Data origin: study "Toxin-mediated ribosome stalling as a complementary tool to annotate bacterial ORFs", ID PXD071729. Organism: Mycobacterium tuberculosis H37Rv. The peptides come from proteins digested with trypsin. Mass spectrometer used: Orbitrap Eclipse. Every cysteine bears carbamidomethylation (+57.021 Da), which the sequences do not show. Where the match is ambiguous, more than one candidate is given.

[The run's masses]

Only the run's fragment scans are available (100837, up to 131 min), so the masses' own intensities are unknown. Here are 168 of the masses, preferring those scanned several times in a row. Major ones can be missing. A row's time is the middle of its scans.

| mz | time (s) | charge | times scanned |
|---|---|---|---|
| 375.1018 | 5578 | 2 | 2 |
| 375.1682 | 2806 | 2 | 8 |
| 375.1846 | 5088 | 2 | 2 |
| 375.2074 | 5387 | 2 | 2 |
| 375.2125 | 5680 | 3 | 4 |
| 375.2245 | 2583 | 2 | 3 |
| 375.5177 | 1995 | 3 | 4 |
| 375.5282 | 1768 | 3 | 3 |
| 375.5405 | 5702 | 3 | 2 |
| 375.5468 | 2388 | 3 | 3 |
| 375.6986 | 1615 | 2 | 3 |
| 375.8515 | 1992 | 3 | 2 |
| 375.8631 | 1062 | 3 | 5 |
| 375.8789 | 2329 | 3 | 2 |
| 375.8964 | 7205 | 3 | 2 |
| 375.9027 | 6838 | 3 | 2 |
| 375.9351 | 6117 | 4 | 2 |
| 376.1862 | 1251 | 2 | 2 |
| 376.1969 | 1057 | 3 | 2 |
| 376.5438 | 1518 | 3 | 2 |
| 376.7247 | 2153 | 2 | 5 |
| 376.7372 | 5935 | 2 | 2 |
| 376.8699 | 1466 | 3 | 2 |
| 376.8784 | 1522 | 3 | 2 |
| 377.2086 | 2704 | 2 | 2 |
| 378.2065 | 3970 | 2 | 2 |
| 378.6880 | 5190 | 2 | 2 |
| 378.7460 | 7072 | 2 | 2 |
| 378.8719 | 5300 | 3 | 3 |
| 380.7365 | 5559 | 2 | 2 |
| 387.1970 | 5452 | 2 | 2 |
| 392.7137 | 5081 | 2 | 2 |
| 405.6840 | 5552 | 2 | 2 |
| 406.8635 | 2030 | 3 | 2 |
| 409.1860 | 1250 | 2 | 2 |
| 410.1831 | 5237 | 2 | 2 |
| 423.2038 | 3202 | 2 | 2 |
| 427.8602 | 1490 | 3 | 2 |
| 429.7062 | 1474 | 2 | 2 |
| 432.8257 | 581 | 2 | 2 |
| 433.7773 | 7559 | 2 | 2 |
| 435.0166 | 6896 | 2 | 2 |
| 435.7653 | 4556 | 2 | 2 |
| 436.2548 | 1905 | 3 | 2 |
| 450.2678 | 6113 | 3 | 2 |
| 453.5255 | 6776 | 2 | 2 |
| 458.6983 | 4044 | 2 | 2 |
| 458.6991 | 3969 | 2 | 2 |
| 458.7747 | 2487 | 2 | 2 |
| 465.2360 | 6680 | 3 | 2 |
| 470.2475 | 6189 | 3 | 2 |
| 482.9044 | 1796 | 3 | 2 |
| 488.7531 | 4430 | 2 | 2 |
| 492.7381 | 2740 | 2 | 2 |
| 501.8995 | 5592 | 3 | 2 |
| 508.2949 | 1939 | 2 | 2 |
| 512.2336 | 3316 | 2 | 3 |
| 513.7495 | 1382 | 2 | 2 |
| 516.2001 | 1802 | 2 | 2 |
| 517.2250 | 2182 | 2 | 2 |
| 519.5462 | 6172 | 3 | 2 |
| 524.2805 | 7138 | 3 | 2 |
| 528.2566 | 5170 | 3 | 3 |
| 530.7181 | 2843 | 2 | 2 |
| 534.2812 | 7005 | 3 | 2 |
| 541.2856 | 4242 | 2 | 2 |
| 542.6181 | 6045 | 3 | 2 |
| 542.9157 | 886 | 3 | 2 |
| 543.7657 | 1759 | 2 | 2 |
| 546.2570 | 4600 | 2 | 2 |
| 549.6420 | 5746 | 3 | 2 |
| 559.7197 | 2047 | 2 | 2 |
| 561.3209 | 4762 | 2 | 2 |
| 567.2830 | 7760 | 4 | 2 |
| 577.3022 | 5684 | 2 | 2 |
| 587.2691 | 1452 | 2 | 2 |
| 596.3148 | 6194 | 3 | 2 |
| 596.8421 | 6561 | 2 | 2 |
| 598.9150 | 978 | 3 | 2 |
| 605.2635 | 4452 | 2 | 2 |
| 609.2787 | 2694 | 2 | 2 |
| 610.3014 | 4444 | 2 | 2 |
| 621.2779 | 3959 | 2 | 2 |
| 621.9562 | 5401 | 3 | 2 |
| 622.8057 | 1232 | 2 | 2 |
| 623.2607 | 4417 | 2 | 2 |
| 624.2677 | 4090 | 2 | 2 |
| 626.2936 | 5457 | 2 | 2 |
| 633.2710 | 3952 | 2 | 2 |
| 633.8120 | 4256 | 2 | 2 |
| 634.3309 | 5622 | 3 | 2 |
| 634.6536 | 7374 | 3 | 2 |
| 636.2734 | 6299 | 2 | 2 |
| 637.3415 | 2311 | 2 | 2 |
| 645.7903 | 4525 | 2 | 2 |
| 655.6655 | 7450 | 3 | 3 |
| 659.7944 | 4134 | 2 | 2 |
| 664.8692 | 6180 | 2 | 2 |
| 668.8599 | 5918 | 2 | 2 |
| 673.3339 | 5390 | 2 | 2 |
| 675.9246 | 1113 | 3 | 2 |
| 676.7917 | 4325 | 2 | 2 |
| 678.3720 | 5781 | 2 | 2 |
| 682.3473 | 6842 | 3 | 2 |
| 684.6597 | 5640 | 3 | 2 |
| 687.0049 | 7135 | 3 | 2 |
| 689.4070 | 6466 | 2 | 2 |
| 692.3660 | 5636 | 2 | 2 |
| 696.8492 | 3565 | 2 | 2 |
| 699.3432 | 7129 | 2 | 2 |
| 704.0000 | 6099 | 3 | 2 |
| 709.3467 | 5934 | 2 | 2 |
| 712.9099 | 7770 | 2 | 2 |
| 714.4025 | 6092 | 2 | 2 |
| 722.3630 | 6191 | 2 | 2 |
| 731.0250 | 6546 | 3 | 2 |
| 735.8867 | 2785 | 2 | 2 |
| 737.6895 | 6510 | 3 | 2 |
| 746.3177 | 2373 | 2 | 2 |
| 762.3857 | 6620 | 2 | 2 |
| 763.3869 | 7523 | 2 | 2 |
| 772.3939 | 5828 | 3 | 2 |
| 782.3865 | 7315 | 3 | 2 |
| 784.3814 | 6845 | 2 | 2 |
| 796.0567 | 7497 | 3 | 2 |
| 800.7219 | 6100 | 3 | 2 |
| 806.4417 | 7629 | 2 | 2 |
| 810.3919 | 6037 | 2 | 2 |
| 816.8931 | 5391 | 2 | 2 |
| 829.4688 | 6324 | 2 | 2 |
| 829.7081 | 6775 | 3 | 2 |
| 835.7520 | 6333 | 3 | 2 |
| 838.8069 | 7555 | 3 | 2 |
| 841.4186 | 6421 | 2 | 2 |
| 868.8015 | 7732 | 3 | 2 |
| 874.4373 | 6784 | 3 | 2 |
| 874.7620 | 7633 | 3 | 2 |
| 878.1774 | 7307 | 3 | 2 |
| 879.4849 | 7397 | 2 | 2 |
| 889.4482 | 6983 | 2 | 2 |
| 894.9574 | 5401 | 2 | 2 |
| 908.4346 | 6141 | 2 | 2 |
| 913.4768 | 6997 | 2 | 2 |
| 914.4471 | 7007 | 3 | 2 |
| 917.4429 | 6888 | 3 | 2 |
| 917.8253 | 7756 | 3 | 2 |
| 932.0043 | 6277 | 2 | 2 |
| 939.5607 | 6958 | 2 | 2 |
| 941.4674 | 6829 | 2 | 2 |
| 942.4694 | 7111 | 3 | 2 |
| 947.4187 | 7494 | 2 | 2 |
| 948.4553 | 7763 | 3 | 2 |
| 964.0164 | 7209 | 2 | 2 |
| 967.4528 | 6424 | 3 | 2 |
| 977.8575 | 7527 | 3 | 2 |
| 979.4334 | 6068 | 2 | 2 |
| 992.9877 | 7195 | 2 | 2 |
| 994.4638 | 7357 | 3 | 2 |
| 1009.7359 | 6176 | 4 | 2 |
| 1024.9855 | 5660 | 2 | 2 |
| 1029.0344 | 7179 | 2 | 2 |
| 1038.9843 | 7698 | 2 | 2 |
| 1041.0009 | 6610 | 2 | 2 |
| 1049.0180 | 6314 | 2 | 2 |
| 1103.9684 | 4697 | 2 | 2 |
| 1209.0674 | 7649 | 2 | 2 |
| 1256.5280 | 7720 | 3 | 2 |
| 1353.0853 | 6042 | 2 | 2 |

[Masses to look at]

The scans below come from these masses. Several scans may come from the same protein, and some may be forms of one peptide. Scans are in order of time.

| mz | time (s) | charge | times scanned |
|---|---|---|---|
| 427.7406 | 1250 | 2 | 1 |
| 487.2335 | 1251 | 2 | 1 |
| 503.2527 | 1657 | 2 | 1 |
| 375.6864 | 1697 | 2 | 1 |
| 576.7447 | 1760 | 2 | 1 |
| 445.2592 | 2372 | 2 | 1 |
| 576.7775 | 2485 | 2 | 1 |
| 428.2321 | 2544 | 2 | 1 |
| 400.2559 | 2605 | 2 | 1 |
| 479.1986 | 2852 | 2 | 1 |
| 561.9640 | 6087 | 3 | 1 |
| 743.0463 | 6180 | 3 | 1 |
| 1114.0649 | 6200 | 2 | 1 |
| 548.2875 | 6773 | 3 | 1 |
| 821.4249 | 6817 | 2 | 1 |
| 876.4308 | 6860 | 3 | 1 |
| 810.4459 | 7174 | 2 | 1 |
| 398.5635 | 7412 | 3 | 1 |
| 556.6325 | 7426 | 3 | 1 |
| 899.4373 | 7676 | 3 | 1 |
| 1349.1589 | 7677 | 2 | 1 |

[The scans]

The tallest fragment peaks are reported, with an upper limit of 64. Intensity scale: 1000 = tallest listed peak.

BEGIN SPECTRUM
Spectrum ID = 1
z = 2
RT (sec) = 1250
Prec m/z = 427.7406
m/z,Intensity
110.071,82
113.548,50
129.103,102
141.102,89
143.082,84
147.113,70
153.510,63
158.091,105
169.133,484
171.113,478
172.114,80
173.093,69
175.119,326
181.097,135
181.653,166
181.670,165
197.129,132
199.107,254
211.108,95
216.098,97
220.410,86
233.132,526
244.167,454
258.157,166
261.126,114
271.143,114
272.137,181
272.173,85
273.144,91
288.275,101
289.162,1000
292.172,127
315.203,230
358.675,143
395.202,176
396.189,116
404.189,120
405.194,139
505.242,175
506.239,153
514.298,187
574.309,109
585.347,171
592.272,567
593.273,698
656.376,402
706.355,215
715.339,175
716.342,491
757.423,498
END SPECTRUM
Proposed sequence: PTAAAQAPK
Match confidence: 99%
Source protein: Neutral ceramidase (Rv0669c, O06769)
Ions assigned: 757.423 y8 | 171.113 a2 | 244.167 y2 | 656.376 y7 | 199.107 b2 | 315.203 y3 | 514.298 y5 | 181.097 b2-H2O | 129.103 y1-H2O | 172.114 a2 M+1 | 147.113 y1

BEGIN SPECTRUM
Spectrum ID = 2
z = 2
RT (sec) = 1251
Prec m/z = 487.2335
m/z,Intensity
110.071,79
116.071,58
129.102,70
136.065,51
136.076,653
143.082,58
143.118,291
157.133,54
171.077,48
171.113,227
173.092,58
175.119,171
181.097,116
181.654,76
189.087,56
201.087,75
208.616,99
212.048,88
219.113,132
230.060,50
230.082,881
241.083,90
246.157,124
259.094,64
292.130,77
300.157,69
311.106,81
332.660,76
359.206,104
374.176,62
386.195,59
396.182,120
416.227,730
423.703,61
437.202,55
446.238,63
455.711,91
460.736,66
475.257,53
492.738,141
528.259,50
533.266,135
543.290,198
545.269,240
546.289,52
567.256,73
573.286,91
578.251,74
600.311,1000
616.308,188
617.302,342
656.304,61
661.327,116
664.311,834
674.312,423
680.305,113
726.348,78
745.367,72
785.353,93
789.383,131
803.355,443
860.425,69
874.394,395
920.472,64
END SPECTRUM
Proposed sequence: VAEEEPSGR
Match confidence: 99%
Source protein: Possible thioredoxin protein (Thiol-disulfide interchange protein) (Rv0526, O06392)
Ions assigned: 416.227 y4 | 803.355 y7 | 674.312 y6 | 874.394 y8 | 143.118 a2 | 545.269 y5 | 171.113 b2 | 175.119 y1 | 208.616 y4++ | 785.353 y7-H2O | 300.157 b3 | 656.304 y6-H2O

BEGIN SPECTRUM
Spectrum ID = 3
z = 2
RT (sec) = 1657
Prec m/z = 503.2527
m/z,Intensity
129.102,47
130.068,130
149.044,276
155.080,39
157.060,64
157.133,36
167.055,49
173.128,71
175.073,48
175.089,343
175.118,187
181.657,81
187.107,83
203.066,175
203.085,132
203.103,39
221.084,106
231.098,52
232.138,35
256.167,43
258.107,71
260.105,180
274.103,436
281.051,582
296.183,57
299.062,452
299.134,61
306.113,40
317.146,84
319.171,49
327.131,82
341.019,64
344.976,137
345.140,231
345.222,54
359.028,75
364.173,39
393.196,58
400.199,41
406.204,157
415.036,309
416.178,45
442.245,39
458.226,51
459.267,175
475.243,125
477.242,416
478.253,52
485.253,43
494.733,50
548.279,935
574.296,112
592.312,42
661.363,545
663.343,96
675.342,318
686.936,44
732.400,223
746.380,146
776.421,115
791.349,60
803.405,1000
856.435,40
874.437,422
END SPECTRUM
Proposed sequence: SDAALAASSGR
Match confidence: 99%
Source protein: Isocitrate lyase 2 (icl2, Q8VJU4) (or a close relative)
Ions assigned: 548.279 y6 | 661.363 y7 | 274.103 b3 | 477.242 y5 | 345.140 b4 | 732.400 y8 | 175.118 y1 | 203.066 b2 | 406.204 y4 | 317.146 a4 | 327.131 b4-H2O | 258.107 DAA internal | 458.226 b5 | 494.733 prec-NH3++ | 319.171 y3 | 175.073 a2 | 256.167 AAL internal | 232.138 y2
Apparently also in the isolation window: MAGATDNAVR, charge 2, m/z 503.24; its peaks: 203.085 b2 | 260.105 b3 | 345.222 y3 | 459.267 y4 | 574.296 y5 | 675.342 y6 | 746.380 y7 | 803.405 y8 | 874.437 y9

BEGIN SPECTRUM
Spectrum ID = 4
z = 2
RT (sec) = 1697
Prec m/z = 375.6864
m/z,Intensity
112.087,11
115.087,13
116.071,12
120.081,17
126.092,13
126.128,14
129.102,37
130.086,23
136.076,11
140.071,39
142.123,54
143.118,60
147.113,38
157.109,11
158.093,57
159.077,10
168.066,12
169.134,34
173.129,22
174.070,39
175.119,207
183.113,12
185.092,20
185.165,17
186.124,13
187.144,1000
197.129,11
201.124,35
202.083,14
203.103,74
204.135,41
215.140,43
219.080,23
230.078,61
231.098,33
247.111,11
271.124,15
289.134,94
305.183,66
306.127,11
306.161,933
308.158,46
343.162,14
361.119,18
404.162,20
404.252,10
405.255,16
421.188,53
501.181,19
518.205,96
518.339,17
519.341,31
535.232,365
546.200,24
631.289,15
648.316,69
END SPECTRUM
Proposed sequence: TGSPTMR via the M+1 peak
Match confidence: 95%
Source protein: Uncharacterized protein (ERS007657_04582, A0A654U8G2)
Ions assigned: 306.161 y2 | 175.119 y1 | 289.134 y2-NH3 | 648.316 y6 | 158.093 y1-NH3 | 631.289 y6-NH3 | 343.162 b4 | 157.109 y1-H2O | 112.087 immonium R-NH3 | 159.077 b2

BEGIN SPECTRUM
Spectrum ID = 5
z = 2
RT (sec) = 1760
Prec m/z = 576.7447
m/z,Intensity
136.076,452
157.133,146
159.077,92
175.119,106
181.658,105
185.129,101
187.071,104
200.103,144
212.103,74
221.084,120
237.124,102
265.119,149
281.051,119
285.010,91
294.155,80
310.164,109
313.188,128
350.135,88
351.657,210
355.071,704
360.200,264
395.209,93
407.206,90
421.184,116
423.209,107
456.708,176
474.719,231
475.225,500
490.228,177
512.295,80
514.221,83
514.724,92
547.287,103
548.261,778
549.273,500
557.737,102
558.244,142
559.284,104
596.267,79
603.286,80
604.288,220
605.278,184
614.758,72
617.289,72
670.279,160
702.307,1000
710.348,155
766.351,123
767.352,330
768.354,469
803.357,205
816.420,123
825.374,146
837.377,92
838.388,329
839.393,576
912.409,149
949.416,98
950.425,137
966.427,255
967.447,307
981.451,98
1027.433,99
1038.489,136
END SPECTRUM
Proposed sequence: GEYTPDGEER
Match confidence: 99%
Source protein: Neutral ceramidase (Rv0669c, O06769)
Ions assigned: 702.307 y6 | 136.076 immonium Y | 966.427 y8 | 351.657 y6++ | 803.357 y7 | 490.228 y4 | 175.119 y1 | 187.071 b2 | 159.077 a2 | 350.135 b3
Apparently also in the isolation window: LAQAYQDGGAR, charge 2, m/z 575.29; its peaks: 185.129 b2 | 313.188 b3 | 360.200 y4 | 475.225 y5 | 547.287 b5 | 603.286 y6 | 766.351 y7

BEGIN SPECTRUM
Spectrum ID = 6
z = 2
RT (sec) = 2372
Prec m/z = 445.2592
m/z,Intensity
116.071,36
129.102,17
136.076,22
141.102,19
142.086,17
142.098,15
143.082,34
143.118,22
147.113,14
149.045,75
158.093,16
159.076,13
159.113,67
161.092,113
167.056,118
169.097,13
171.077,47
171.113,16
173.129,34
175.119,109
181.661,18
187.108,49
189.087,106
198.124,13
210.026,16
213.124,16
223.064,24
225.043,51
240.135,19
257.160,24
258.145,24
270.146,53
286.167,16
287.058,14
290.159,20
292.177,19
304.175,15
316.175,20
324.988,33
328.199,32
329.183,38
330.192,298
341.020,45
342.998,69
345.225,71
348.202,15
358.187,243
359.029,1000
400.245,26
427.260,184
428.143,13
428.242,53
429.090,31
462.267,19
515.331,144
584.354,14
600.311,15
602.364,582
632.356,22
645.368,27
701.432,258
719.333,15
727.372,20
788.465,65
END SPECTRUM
Proposed sequence: TSVSAVAVR
Match confidence: 99%
Source protein: Putative antitoxin VapB9 (vapB9, P9WJ55)
Ions assigned: 602.364 y6 | 701.432 y7 | 515.331 y5 | 161.092 a2 | 175.119 y1 | 189.087 b2 | 345.225 y3 | 788.465 y8 | 270.146 b3-H2O | 171.077 b2-H2O | 329.183 SAVA internal | 328.199 y3-NH3 | 257.160 y2-NH3 | 258.145 VSA internal | 240.135 VSA-H2O internal | 158.093 y1-NH3 | 584.354 y6-H2O

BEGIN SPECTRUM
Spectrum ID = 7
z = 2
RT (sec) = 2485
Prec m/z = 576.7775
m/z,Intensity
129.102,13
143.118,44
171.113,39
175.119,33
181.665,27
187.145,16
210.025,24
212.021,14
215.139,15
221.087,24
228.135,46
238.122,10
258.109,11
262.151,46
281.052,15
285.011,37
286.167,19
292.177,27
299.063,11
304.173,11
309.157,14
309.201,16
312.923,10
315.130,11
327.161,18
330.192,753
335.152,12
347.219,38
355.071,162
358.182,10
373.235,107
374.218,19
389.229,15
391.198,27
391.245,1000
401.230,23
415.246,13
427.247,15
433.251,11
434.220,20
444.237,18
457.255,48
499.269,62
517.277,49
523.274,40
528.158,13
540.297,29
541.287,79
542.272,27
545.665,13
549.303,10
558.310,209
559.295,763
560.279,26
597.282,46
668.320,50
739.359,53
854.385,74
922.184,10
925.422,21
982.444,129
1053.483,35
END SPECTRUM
Proposed sequence: VAGADAAYVCR
Match confidence: 90%
Source protein: Conserved protein (Rv1084, O53432)
Ions assigned: 982.444 y9 | 854.385 y7 | 739.359 y6 | 668.320 y5 | 597.282 y4 | 228.135 b3 | 143.118 a2 | 171.113 b2 | 1053.483 y10 | 175.119 y1 | 925.422 y8 | 434.220 y3 | 335.152 y2

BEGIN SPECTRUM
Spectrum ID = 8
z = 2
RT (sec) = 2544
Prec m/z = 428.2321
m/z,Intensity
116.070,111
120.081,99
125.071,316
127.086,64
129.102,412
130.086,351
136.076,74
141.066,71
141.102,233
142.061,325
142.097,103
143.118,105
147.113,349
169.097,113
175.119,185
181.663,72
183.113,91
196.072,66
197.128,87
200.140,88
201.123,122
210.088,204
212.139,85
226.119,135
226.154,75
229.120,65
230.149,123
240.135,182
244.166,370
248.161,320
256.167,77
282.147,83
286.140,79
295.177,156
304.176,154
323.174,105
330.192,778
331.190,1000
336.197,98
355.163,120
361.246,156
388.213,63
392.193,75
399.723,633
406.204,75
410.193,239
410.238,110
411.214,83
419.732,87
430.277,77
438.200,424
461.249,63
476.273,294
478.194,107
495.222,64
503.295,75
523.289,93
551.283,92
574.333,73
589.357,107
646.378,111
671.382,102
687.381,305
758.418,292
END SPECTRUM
Proposed sequence: unassigned

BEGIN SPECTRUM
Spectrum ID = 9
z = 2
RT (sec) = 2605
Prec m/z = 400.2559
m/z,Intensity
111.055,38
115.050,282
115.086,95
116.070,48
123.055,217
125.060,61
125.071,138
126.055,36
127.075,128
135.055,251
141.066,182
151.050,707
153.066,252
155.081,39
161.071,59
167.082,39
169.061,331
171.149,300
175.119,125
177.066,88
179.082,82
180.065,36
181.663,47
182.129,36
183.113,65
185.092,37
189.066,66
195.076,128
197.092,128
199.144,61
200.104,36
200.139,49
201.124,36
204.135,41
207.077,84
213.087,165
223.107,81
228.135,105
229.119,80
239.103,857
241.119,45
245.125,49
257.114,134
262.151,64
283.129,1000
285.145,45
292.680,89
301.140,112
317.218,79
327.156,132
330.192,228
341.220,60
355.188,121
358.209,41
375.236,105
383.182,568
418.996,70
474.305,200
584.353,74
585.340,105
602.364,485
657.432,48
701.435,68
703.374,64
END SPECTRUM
Proposed sequence: AAGAVIIGK
Match confidence: 90%
Source protein: Putative amidase AmiB2 (amiB2, P9WQ97) (or a close relative)
Ions assigned: 125.071 b2-H2O | 115.086 a2 | 317.218 y3 | 657.432 y7 | 204.135 y2 | 200.104 b3
Apparently also in the isolation window: VVQVLSR, charge 2, m/z 400.75; its peaks: 175.119 y1 | 199.144 b2 | 262.151 y2 | 375.236 y3 | 474.305 y4 | 602.364 y5 | 701.435 y6

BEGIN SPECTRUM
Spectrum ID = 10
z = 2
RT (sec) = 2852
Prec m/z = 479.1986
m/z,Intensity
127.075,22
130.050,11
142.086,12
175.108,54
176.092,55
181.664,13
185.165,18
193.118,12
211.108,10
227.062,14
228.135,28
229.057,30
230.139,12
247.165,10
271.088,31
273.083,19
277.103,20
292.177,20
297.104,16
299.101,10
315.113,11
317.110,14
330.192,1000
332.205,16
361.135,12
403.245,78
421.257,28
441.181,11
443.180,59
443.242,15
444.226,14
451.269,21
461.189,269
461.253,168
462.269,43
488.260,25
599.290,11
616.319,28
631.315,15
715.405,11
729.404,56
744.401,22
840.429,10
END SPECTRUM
Proposed sequence: none found

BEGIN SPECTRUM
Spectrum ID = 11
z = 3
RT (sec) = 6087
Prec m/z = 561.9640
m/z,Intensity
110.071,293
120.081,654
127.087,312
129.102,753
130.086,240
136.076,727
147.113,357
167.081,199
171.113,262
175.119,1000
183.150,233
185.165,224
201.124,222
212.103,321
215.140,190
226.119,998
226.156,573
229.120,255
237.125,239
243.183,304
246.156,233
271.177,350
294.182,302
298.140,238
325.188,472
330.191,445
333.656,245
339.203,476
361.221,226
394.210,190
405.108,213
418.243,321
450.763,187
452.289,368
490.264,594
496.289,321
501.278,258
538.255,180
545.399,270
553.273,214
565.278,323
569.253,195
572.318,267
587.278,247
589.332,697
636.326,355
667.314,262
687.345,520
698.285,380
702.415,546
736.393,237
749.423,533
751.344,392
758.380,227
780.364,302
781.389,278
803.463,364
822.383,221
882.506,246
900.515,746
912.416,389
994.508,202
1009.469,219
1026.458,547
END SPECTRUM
Proposed sequence: LPQIPAELADAM[+15.9949]ATAR
Match confidence: 99%
Source protein: Probable transcriptional regulatory protein (Probably TetR-family) (Rv3295, P96900)
Ions assigned: 175.119 y1 | 749.423 b7 | 687.345 y7-CH4SO | 339.203 b3 | 751.344 y7 | 452.289 b4 | 565.278 y5 | 418.243 y4 | 572.318 y6-CH4SO | 501.278 y5-CH4SO | 246.156 y2 | 183.150 a2 | 758.380 y8-CH4SO | 822.383 y8

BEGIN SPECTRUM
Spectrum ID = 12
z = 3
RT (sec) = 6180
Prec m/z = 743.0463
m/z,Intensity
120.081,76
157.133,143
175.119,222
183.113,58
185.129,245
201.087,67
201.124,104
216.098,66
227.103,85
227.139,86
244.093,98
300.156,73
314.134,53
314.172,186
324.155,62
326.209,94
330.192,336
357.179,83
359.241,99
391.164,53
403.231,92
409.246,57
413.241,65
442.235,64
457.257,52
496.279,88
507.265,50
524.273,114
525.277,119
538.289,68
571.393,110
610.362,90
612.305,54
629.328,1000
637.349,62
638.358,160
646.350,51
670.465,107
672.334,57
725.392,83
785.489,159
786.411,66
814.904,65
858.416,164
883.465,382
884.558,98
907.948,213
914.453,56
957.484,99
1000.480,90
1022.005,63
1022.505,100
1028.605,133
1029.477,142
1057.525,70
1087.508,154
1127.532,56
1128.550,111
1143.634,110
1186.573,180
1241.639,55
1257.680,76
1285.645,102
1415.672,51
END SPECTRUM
Proposed sequence: IAEVVSGIDRDNTLDPEVER
Match confidence: 99%
Source protein: Probable transcriptional regulatory protein (Probably TetR-family) (Rv3295, P96900)
Ions assigned: 629.328 y5 | 185.129 b2 | 175.119 y1 | 907.948 y16++ | 314.172 b3 | 858.416 y15++ | 638.358 b7-H2O | 157.133 a2 | 1022.505 y18++ M+1 | 957.484 y17++ | 403.231 y3 | 300.156 AEV internal | 1057.525 y19++ | 413.241 b4 | 814.904 y14++ | 1022.005 y18++ | 672.334 y11++ | 612.305 y5-NH3

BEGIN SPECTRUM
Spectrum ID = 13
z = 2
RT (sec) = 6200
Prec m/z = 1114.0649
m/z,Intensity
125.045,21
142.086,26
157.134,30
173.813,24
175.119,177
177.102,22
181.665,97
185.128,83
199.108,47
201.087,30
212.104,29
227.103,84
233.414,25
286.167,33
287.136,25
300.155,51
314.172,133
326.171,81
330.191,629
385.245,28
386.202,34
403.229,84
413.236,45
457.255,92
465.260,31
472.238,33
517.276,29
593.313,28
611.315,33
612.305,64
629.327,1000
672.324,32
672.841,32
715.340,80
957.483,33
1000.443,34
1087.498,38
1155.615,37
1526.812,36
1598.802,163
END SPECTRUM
Same neutral mass as scan 12, in a different charge state and at about the same time. Shared peaks include that scan's b2, b3, b4, y1, y3, y5, y11++ and y17++.
Proposed sequence: IAEVVSGIDRDNTLDPEVER
Match confidence: 90%
Source protein: Probable transcriptional regulatory protein (Probably TetR-family) (Rv3295, P96900)
Ions assigned: 629.327 y5 | 175.119 y1 | 1598.802 b15 | 314.172 b3 | 227.103 PE internal | 403.229 y3 | 185.128 b2 | 326.171 LDP internal | 612.305 y5-NH3 | 300.155 AEV internal | 199.108 PE-CO internal | 413.236 b4 | 1155.615 b11 | 386.202 y3-NH3 | 957.483 y17++ | 611.315 y5-H2O | 672.324 y11++ | 201.087 AE internal | 157.134 a2 | 385.245 a4 | 287.136 y2-NH3

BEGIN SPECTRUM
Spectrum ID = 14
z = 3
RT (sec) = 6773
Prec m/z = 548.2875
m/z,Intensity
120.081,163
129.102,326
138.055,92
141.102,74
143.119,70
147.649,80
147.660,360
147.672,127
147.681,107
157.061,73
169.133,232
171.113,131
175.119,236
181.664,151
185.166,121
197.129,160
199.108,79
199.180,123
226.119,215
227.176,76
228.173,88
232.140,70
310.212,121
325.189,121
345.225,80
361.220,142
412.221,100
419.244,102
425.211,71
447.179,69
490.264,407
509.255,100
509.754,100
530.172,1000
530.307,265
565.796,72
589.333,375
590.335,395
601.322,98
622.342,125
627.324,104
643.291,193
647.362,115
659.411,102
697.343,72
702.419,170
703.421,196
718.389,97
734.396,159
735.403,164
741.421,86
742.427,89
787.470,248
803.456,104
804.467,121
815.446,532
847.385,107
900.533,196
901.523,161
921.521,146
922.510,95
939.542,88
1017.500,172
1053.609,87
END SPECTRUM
Proposed sequence: SDPVLLGIDDEAKNR via the M+1 peak
Match confidence: 70%
Source protein: Probable transcriptional regulatory protein (Probably TetR-family) (Rv3295, P96900), if the peptide is right
Ions assigned: 175.119 y1 | 1017.500 y9 | 622.342 y11++ | 847.385 y7 | 509.754 y9++ M+1 | 509.255 y9++ | 565.796 y10++

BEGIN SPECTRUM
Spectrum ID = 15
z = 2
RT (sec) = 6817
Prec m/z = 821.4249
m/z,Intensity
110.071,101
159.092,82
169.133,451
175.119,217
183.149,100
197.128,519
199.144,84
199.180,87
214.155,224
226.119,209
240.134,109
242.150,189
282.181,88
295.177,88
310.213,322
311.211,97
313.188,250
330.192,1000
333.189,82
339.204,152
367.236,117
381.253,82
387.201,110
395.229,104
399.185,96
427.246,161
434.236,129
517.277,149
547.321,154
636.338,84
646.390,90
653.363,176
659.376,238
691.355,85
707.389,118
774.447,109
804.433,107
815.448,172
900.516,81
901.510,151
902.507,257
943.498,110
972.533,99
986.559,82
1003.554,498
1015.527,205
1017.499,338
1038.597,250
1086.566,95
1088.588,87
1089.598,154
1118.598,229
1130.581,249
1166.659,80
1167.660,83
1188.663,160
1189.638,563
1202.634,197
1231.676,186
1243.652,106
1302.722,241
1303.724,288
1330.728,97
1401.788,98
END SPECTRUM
Proposed sequence: SDPVLLGIDDEAKNR
Match confidence: 90%
Source protein: Probable transcriptional regulatory protein (Probably TetR-family) (Rv3295, P96900)
Ions assigned: 1017.499 y9 | 1130.581 y10 | 175.119 y1 | 1243.652 y11 | 399.185 b4
Apparently also in the isolation window: AAPVLWTQQVLTTGR, charge 2, m/z 820.96; its peaks: 240.134 b3 | 333.189 y3 | 339.204 b4 | 434.236 y4 | 547.321 y5 | 646.390 y6 | 774.447 y7 | 902.507 y8 | 1003.554 y9 | 1189.638 y10 | 1302.722 y11 | 1401.788 y12

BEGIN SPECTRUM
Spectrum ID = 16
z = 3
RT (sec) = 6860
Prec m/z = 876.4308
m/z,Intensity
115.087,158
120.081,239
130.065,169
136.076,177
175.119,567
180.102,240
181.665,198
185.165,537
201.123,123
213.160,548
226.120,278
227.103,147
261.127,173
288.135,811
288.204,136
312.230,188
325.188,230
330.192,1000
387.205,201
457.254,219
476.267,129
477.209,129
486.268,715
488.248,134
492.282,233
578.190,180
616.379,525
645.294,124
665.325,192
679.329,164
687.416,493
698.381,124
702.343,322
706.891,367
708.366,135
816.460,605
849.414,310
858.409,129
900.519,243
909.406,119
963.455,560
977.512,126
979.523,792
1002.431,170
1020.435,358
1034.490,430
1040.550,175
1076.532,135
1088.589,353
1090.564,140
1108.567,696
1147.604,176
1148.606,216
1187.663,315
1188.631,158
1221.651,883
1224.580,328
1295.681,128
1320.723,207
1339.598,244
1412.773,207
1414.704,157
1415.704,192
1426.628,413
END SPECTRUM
Proposed sequence: SMASGLPGGGPEVAPELCDDAVAGVLR via the M+2 peak
Match confidence: 50%
Source protein: Conserved protein (Rv1084, O53432), if the peptide is right
Ions assigned: 175.119 y1 | 1415.704 y13 M+1 | 1414.704 y13 | 288.204 y2

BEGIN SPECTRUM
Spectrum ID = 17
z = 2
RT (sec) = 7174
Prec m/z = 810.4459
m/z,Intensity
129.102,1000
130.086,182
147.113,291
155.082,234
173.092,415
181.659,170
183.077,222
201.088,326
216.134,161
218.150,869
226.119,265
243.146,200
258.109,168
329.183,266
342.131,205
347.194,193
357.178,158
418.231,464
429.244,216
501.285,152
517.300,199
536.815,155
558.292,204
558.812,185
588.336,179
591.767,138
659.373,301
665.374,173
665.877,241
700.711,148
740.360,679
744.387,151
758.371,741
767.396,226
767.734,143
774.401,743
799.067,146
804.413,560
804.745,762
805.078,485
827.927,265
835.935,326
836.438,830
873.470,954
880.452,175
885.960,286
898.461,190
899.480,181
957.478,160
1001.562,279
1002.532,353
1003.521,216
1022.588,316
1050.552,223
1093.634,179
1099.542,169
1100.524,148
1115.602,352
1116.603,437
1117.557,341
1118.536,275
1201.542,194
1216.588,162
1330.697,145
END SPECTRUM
Proposed sequence: no confident match
Some peaks fit a peptide that may have been co-isolated: EAEGGSKVPEDTLNKVDAAVAEAK, charge 3, m/z 810.08; its peaks: 147.113 y1 | 201.088 b2 | 218.150 y2 | 347.194 y3 | 418.231 y4 | 517.300 y5 | 588.336 y6 | 659.373 y7 | 758.371 b8 | 774.401 y8 | 873.470 y9 | 1001.562 y10 | 1115.602 y11

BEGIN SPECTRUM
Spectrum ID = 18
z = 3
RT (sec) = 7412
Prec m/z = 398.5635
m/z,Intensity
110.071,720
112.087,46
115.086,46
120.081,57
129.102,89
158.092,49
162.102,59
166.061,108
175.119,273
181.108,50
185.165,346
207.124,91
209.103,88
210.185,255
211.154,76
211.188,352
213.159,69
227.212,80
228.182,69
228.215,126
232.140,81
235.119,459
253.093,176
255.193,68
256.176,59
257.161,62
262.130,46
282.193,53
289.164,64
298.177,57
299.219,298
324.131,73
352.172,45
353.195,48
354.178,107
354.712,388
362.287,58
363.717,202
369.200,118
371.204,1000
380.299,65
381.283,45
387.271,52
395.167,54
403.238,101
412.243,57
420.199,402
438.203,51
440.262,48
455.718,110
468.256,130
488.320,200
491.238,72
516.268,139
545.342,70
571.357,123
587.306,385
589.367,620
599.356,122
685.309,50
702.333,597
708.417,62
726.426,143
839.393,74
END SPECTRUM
Proposed sequence: RVDPHTTLVR
Match confidence: 99%
Source protein: Neutral ceramidase (Rv0669c, O06769)
Ions assigned: 371.204 b3 | 110.071 immonium H | 589.367 y5 | 235.119 PH internal | 354.712 y6-H2O++ | 587.306 b5-H2O | 175.119 y1 | 363.717 y6++ | 488.320 y4 | 726.426 y6 | 468.256 b4 | 571.357 y5-H2O | 354.178 b3-NH3 | 403.238 y7-H2O++ | 207.124 PH-CO internal | 228.182 a2 | 708.417 y6-H2O | 257.161 y2-NH3 | 256.176 b2 | 120.081 b2-NH3++ | 412.243 y7++ | 387.271 y3 | 158.092 y1-NH3 | 440.262 a4 | 353.195 b3-H2O | 112.087 immonium R-NH3
Apparently also in the isolation window: LVAAHDAFHGR, charge 3, m/z 398.54; its peaks: 213.159 b2 | 232.140 y2 | 369.200 y3 | 516.268 y4 | 702.333 y6 | 839.393 y7

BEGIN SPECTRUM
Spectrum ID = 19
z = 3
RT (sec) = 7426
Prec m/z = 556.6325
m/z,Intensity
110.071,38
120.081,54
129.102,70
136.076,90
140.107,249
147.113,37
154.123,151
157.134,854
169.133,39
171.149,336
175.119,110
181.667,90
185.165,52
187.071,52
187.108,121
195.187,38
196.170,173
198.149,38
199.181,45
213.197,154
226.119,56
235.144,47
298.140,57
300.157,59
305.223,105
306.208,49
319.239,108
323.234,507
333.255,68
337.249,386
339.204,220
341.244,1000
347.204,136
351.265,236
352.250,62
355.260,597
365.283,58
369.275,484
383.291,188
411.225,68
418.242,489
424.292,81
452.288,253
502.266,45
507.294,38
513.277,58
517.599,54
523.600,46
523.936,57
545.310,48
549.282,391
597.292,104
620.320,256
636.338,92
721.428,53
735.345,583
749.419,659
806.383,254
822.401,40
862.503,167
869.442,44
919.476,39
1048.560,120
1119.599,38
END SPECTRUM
Compared with scan 11, the neutral mass is about 15.99 Da lighter. Shared peaks include that scan's b3, b4, b7, y1 and y4. Moved by the same mass: that scan's y5 to 549.282, y7 to 735.345, y8 to 806.383.
Proposed sequence: LPQIPAELADAMATAR
Match confidence: 99%
Source protein: Probable transcriptional regulatory protein (Probably TetR-family) (Rv3295, P96900)
Ions assigned: 749.419 b7 | 735.345 y7 | 418.242 y4 | 549.282 y5 | 620.320 y6 | 806.383 y8 | 452.288 b4 | 339.204 b3 | 862.503 b8 | 347.204 y3 | 1048.560 b10 | 175.119 y1 | 597.292 PAELAD internal | 636.338 PQIPAE internal | 424.292 a4 | 411.225 IPAE internal | 300.157 LAD internal | 298.140 PAE internal | 721.428 a7 | 919.476 y9 | 1119.599 b11 | 507.294 PQIPA internal

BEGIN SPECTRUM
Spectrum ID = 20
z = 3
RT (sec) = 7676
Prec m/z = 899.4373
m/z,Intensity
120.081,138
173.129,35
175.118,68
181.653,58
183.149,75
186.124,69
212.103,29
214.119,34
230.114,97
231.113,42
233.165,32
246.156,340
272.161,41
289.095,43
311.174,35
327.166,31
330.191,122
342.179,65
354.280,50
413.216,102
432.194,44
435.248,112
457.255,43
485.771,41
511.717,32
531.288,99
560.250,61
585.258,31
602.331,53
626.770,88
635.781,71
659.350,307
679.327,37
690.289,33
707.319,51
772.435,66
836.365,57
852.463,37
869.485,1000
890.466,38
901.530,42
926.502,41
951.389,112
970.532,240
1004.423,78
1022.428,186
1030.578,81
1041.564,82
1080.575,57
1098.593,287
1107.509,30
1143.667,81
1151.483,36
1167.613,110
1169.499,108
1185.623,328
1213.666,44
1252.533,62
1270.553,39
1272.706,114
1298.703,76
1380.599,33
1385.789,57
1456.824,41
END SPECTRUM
Proposed sequence: TGLCQFEDAFTQLSGATPIGAGIDAR
Match confidence: 99%
Source protein: Neutral ceramidase (Rv0669c, O06769)
Ions assigned: 869.485 y9 | 246.156 y2 | 1185.623 y13 | 659.350 y7 | 1098.593 y12 | 970.532 y10 | 1022.428 b9 | 120.081 immonium F | 951.389 b8 | 435.248 y9++ | 1167.613 y13-H2O | 1169.499 b10 | 531.288 y5 | 230.114 TQ internal | 1041.564 y11 | 1004.423 b9-H2O | 1298.703 y14 | 175.118 y1 | 772.435 y8 | 1252.533 b11-H2O | 560.250 b5 | 1080.575 y12-H2O | 836.365 b7 | 602.331 y6 | 707.319 b6 | 432.194 b4 | 289.095 CQ internal | 272.161 b3 | 485.771 y10++ | 1270.553 b11 | 852.463 y9-NH3 | 679.327 a6 | 1151.483 b10-H2O | 1380.599 b12-H2O | 690.289 b6-NH3 | 327.166 GATP internal | 212.103 TQ-H2O internal

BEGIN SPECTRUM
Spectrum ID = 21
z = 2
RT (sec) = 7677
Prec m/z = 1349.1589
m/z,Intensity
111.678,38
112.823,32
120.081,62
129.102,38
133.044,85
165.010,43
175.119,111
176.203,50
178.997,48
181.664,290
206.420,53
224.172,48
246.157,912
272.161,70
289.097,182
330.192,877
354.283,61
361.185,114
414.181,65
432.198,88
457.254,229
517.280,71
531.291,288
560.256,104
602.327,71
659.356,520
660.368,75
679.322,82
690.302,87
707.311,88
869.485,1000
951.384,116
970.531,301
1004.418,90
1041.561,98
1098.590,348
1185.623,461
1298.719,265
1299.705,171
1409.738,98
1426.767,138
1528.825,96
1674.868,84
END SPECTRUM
Proposed sequence: TGLCQFEDAFTQLSGATPIGAGIDAR via the M+1 peak
Match confidence: 99%
Source protein: Neutral ceramidase (Rv0669c, O06769)
Ions assigned: 869.485 y9 | 246.157 y2 | 659.356 y7 | 1185.623 y13 | 1098.590 y12 | 970.531 y10 | 531.291 y5 | 1298.719 y14 | 289.097 CQ internal | 1426.767 y15 | 951.384 b8 | 361.185 y3 | 175.119 y1 | 560.256 b5 | 1041.561 y11 | 1409.738 y15-NH3 | 1004.418 b9-H2O | 432.198 b4 | 707.311 b6 | 690.302 b6-NH3 | 133.044 immonium C(cam) | 1674.868 y17 | 679.322 a6 | 602.327 y6 | 272.161 b3 | 414.181 b4-H2O | 120.081 immonium F

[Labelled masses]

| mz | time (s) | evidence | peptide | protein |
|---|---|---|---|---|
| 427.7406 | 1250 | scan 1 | PTAAAQAPK | Rv0669c |
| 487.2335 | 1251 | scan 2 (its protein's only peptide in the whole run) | VAEEEPSGR | Possible thioredoxin protein (Thiol-disulfide interchange protein) (O06392) (rests on one peptide) |
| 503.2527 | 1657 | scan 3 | SDAALAASSGR | icl2 (or a close relative) |
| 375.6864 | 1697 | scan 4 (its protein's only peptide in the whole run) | TGSPTMR via the M+1 peak | Uncharacterized protein (A0A654U8G2) (rests on one peptide) |
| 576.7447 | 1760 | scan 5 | GEYTPDGEER | Rv0669c |
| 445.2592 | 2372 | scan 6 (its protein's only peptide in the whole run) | TSVSAVAVR | vapB9 (rests on one peptide) |
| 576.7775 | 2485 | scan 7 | VAGADAAYVCR | Conserved protein (O53432) |
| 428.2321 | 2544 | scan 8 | no label | - |
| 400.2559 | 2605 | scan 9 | AAGAVIIGK | amiB2 (or a close relative) |
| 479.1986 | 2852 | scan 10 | no label | - |
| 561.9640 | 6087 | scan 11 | LPQIPAELADAM[+15.9949]ATAR | Probable transcriptional regulatory protein (Probably TetR-family) (P96900) |
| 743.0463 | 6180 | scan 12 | IAEVVSGIDRDNTLDPEVER | Probable transcriptional regulatory protein (Probably TetR-family) (P96900) |
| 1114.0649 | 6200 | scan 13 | IAEVVSGIDRDNTLDPEVER | Probable transcriptional regulatory protein (Probably TetR-family) (P96900) |
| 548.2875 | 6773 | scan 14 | SDPVLLGIDDEAKNR via the M+1 peak (uncertain) | Probable transcriptional regulatory protein (Probably TetR-family) (P96900), if the peptide is right |
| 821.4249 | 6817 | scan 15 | SDPVLLGIDDEAKNR | Probable transcriptional regulatory protein (Probably TetR-family) (P96900) |
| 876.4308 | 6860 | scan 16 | SMASGLPGGGPEVAPELCDDAVAGVLR via the M+2 peak (only a guess) | Conserved protein (O53432), if the peptide is right |
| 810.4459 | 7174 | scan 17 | no label | - |
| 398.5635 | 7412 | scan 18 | RVDPHTTLVR | Rv0669c |
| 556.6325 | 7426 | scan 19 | LPQIPAELADAMATAR | Probable transcriptional regulatory protein (Probably TetR-family) (P96900) |
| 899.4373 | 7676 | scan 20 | TGLCQFEDAFTQLSGATPIGAGIDAR | Rv0669c |
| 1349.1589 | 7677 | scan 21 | TGLCQFEDAFTQLSGATPIGAGIDAR via the M+1 peak | Rv0669c |

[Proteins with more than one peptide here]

- Scans 1, 5, 18, 20 and 21: 4 peptides of Neutral ceramidase (Rv0669c, O06769). These scans cover residues 178-187, 279-304, 317-326 and 371-379 of its 637 residues.
- Scans 11, 12, 13, 15 and 19: 3 peptides of Probable transcriptional regulatory protein (Probably TetR-family) (Rv3295, P96900). These scans cover residues 117-131, 140-159 and 205-220 of its 221 residues. Scan 14 may belong here too.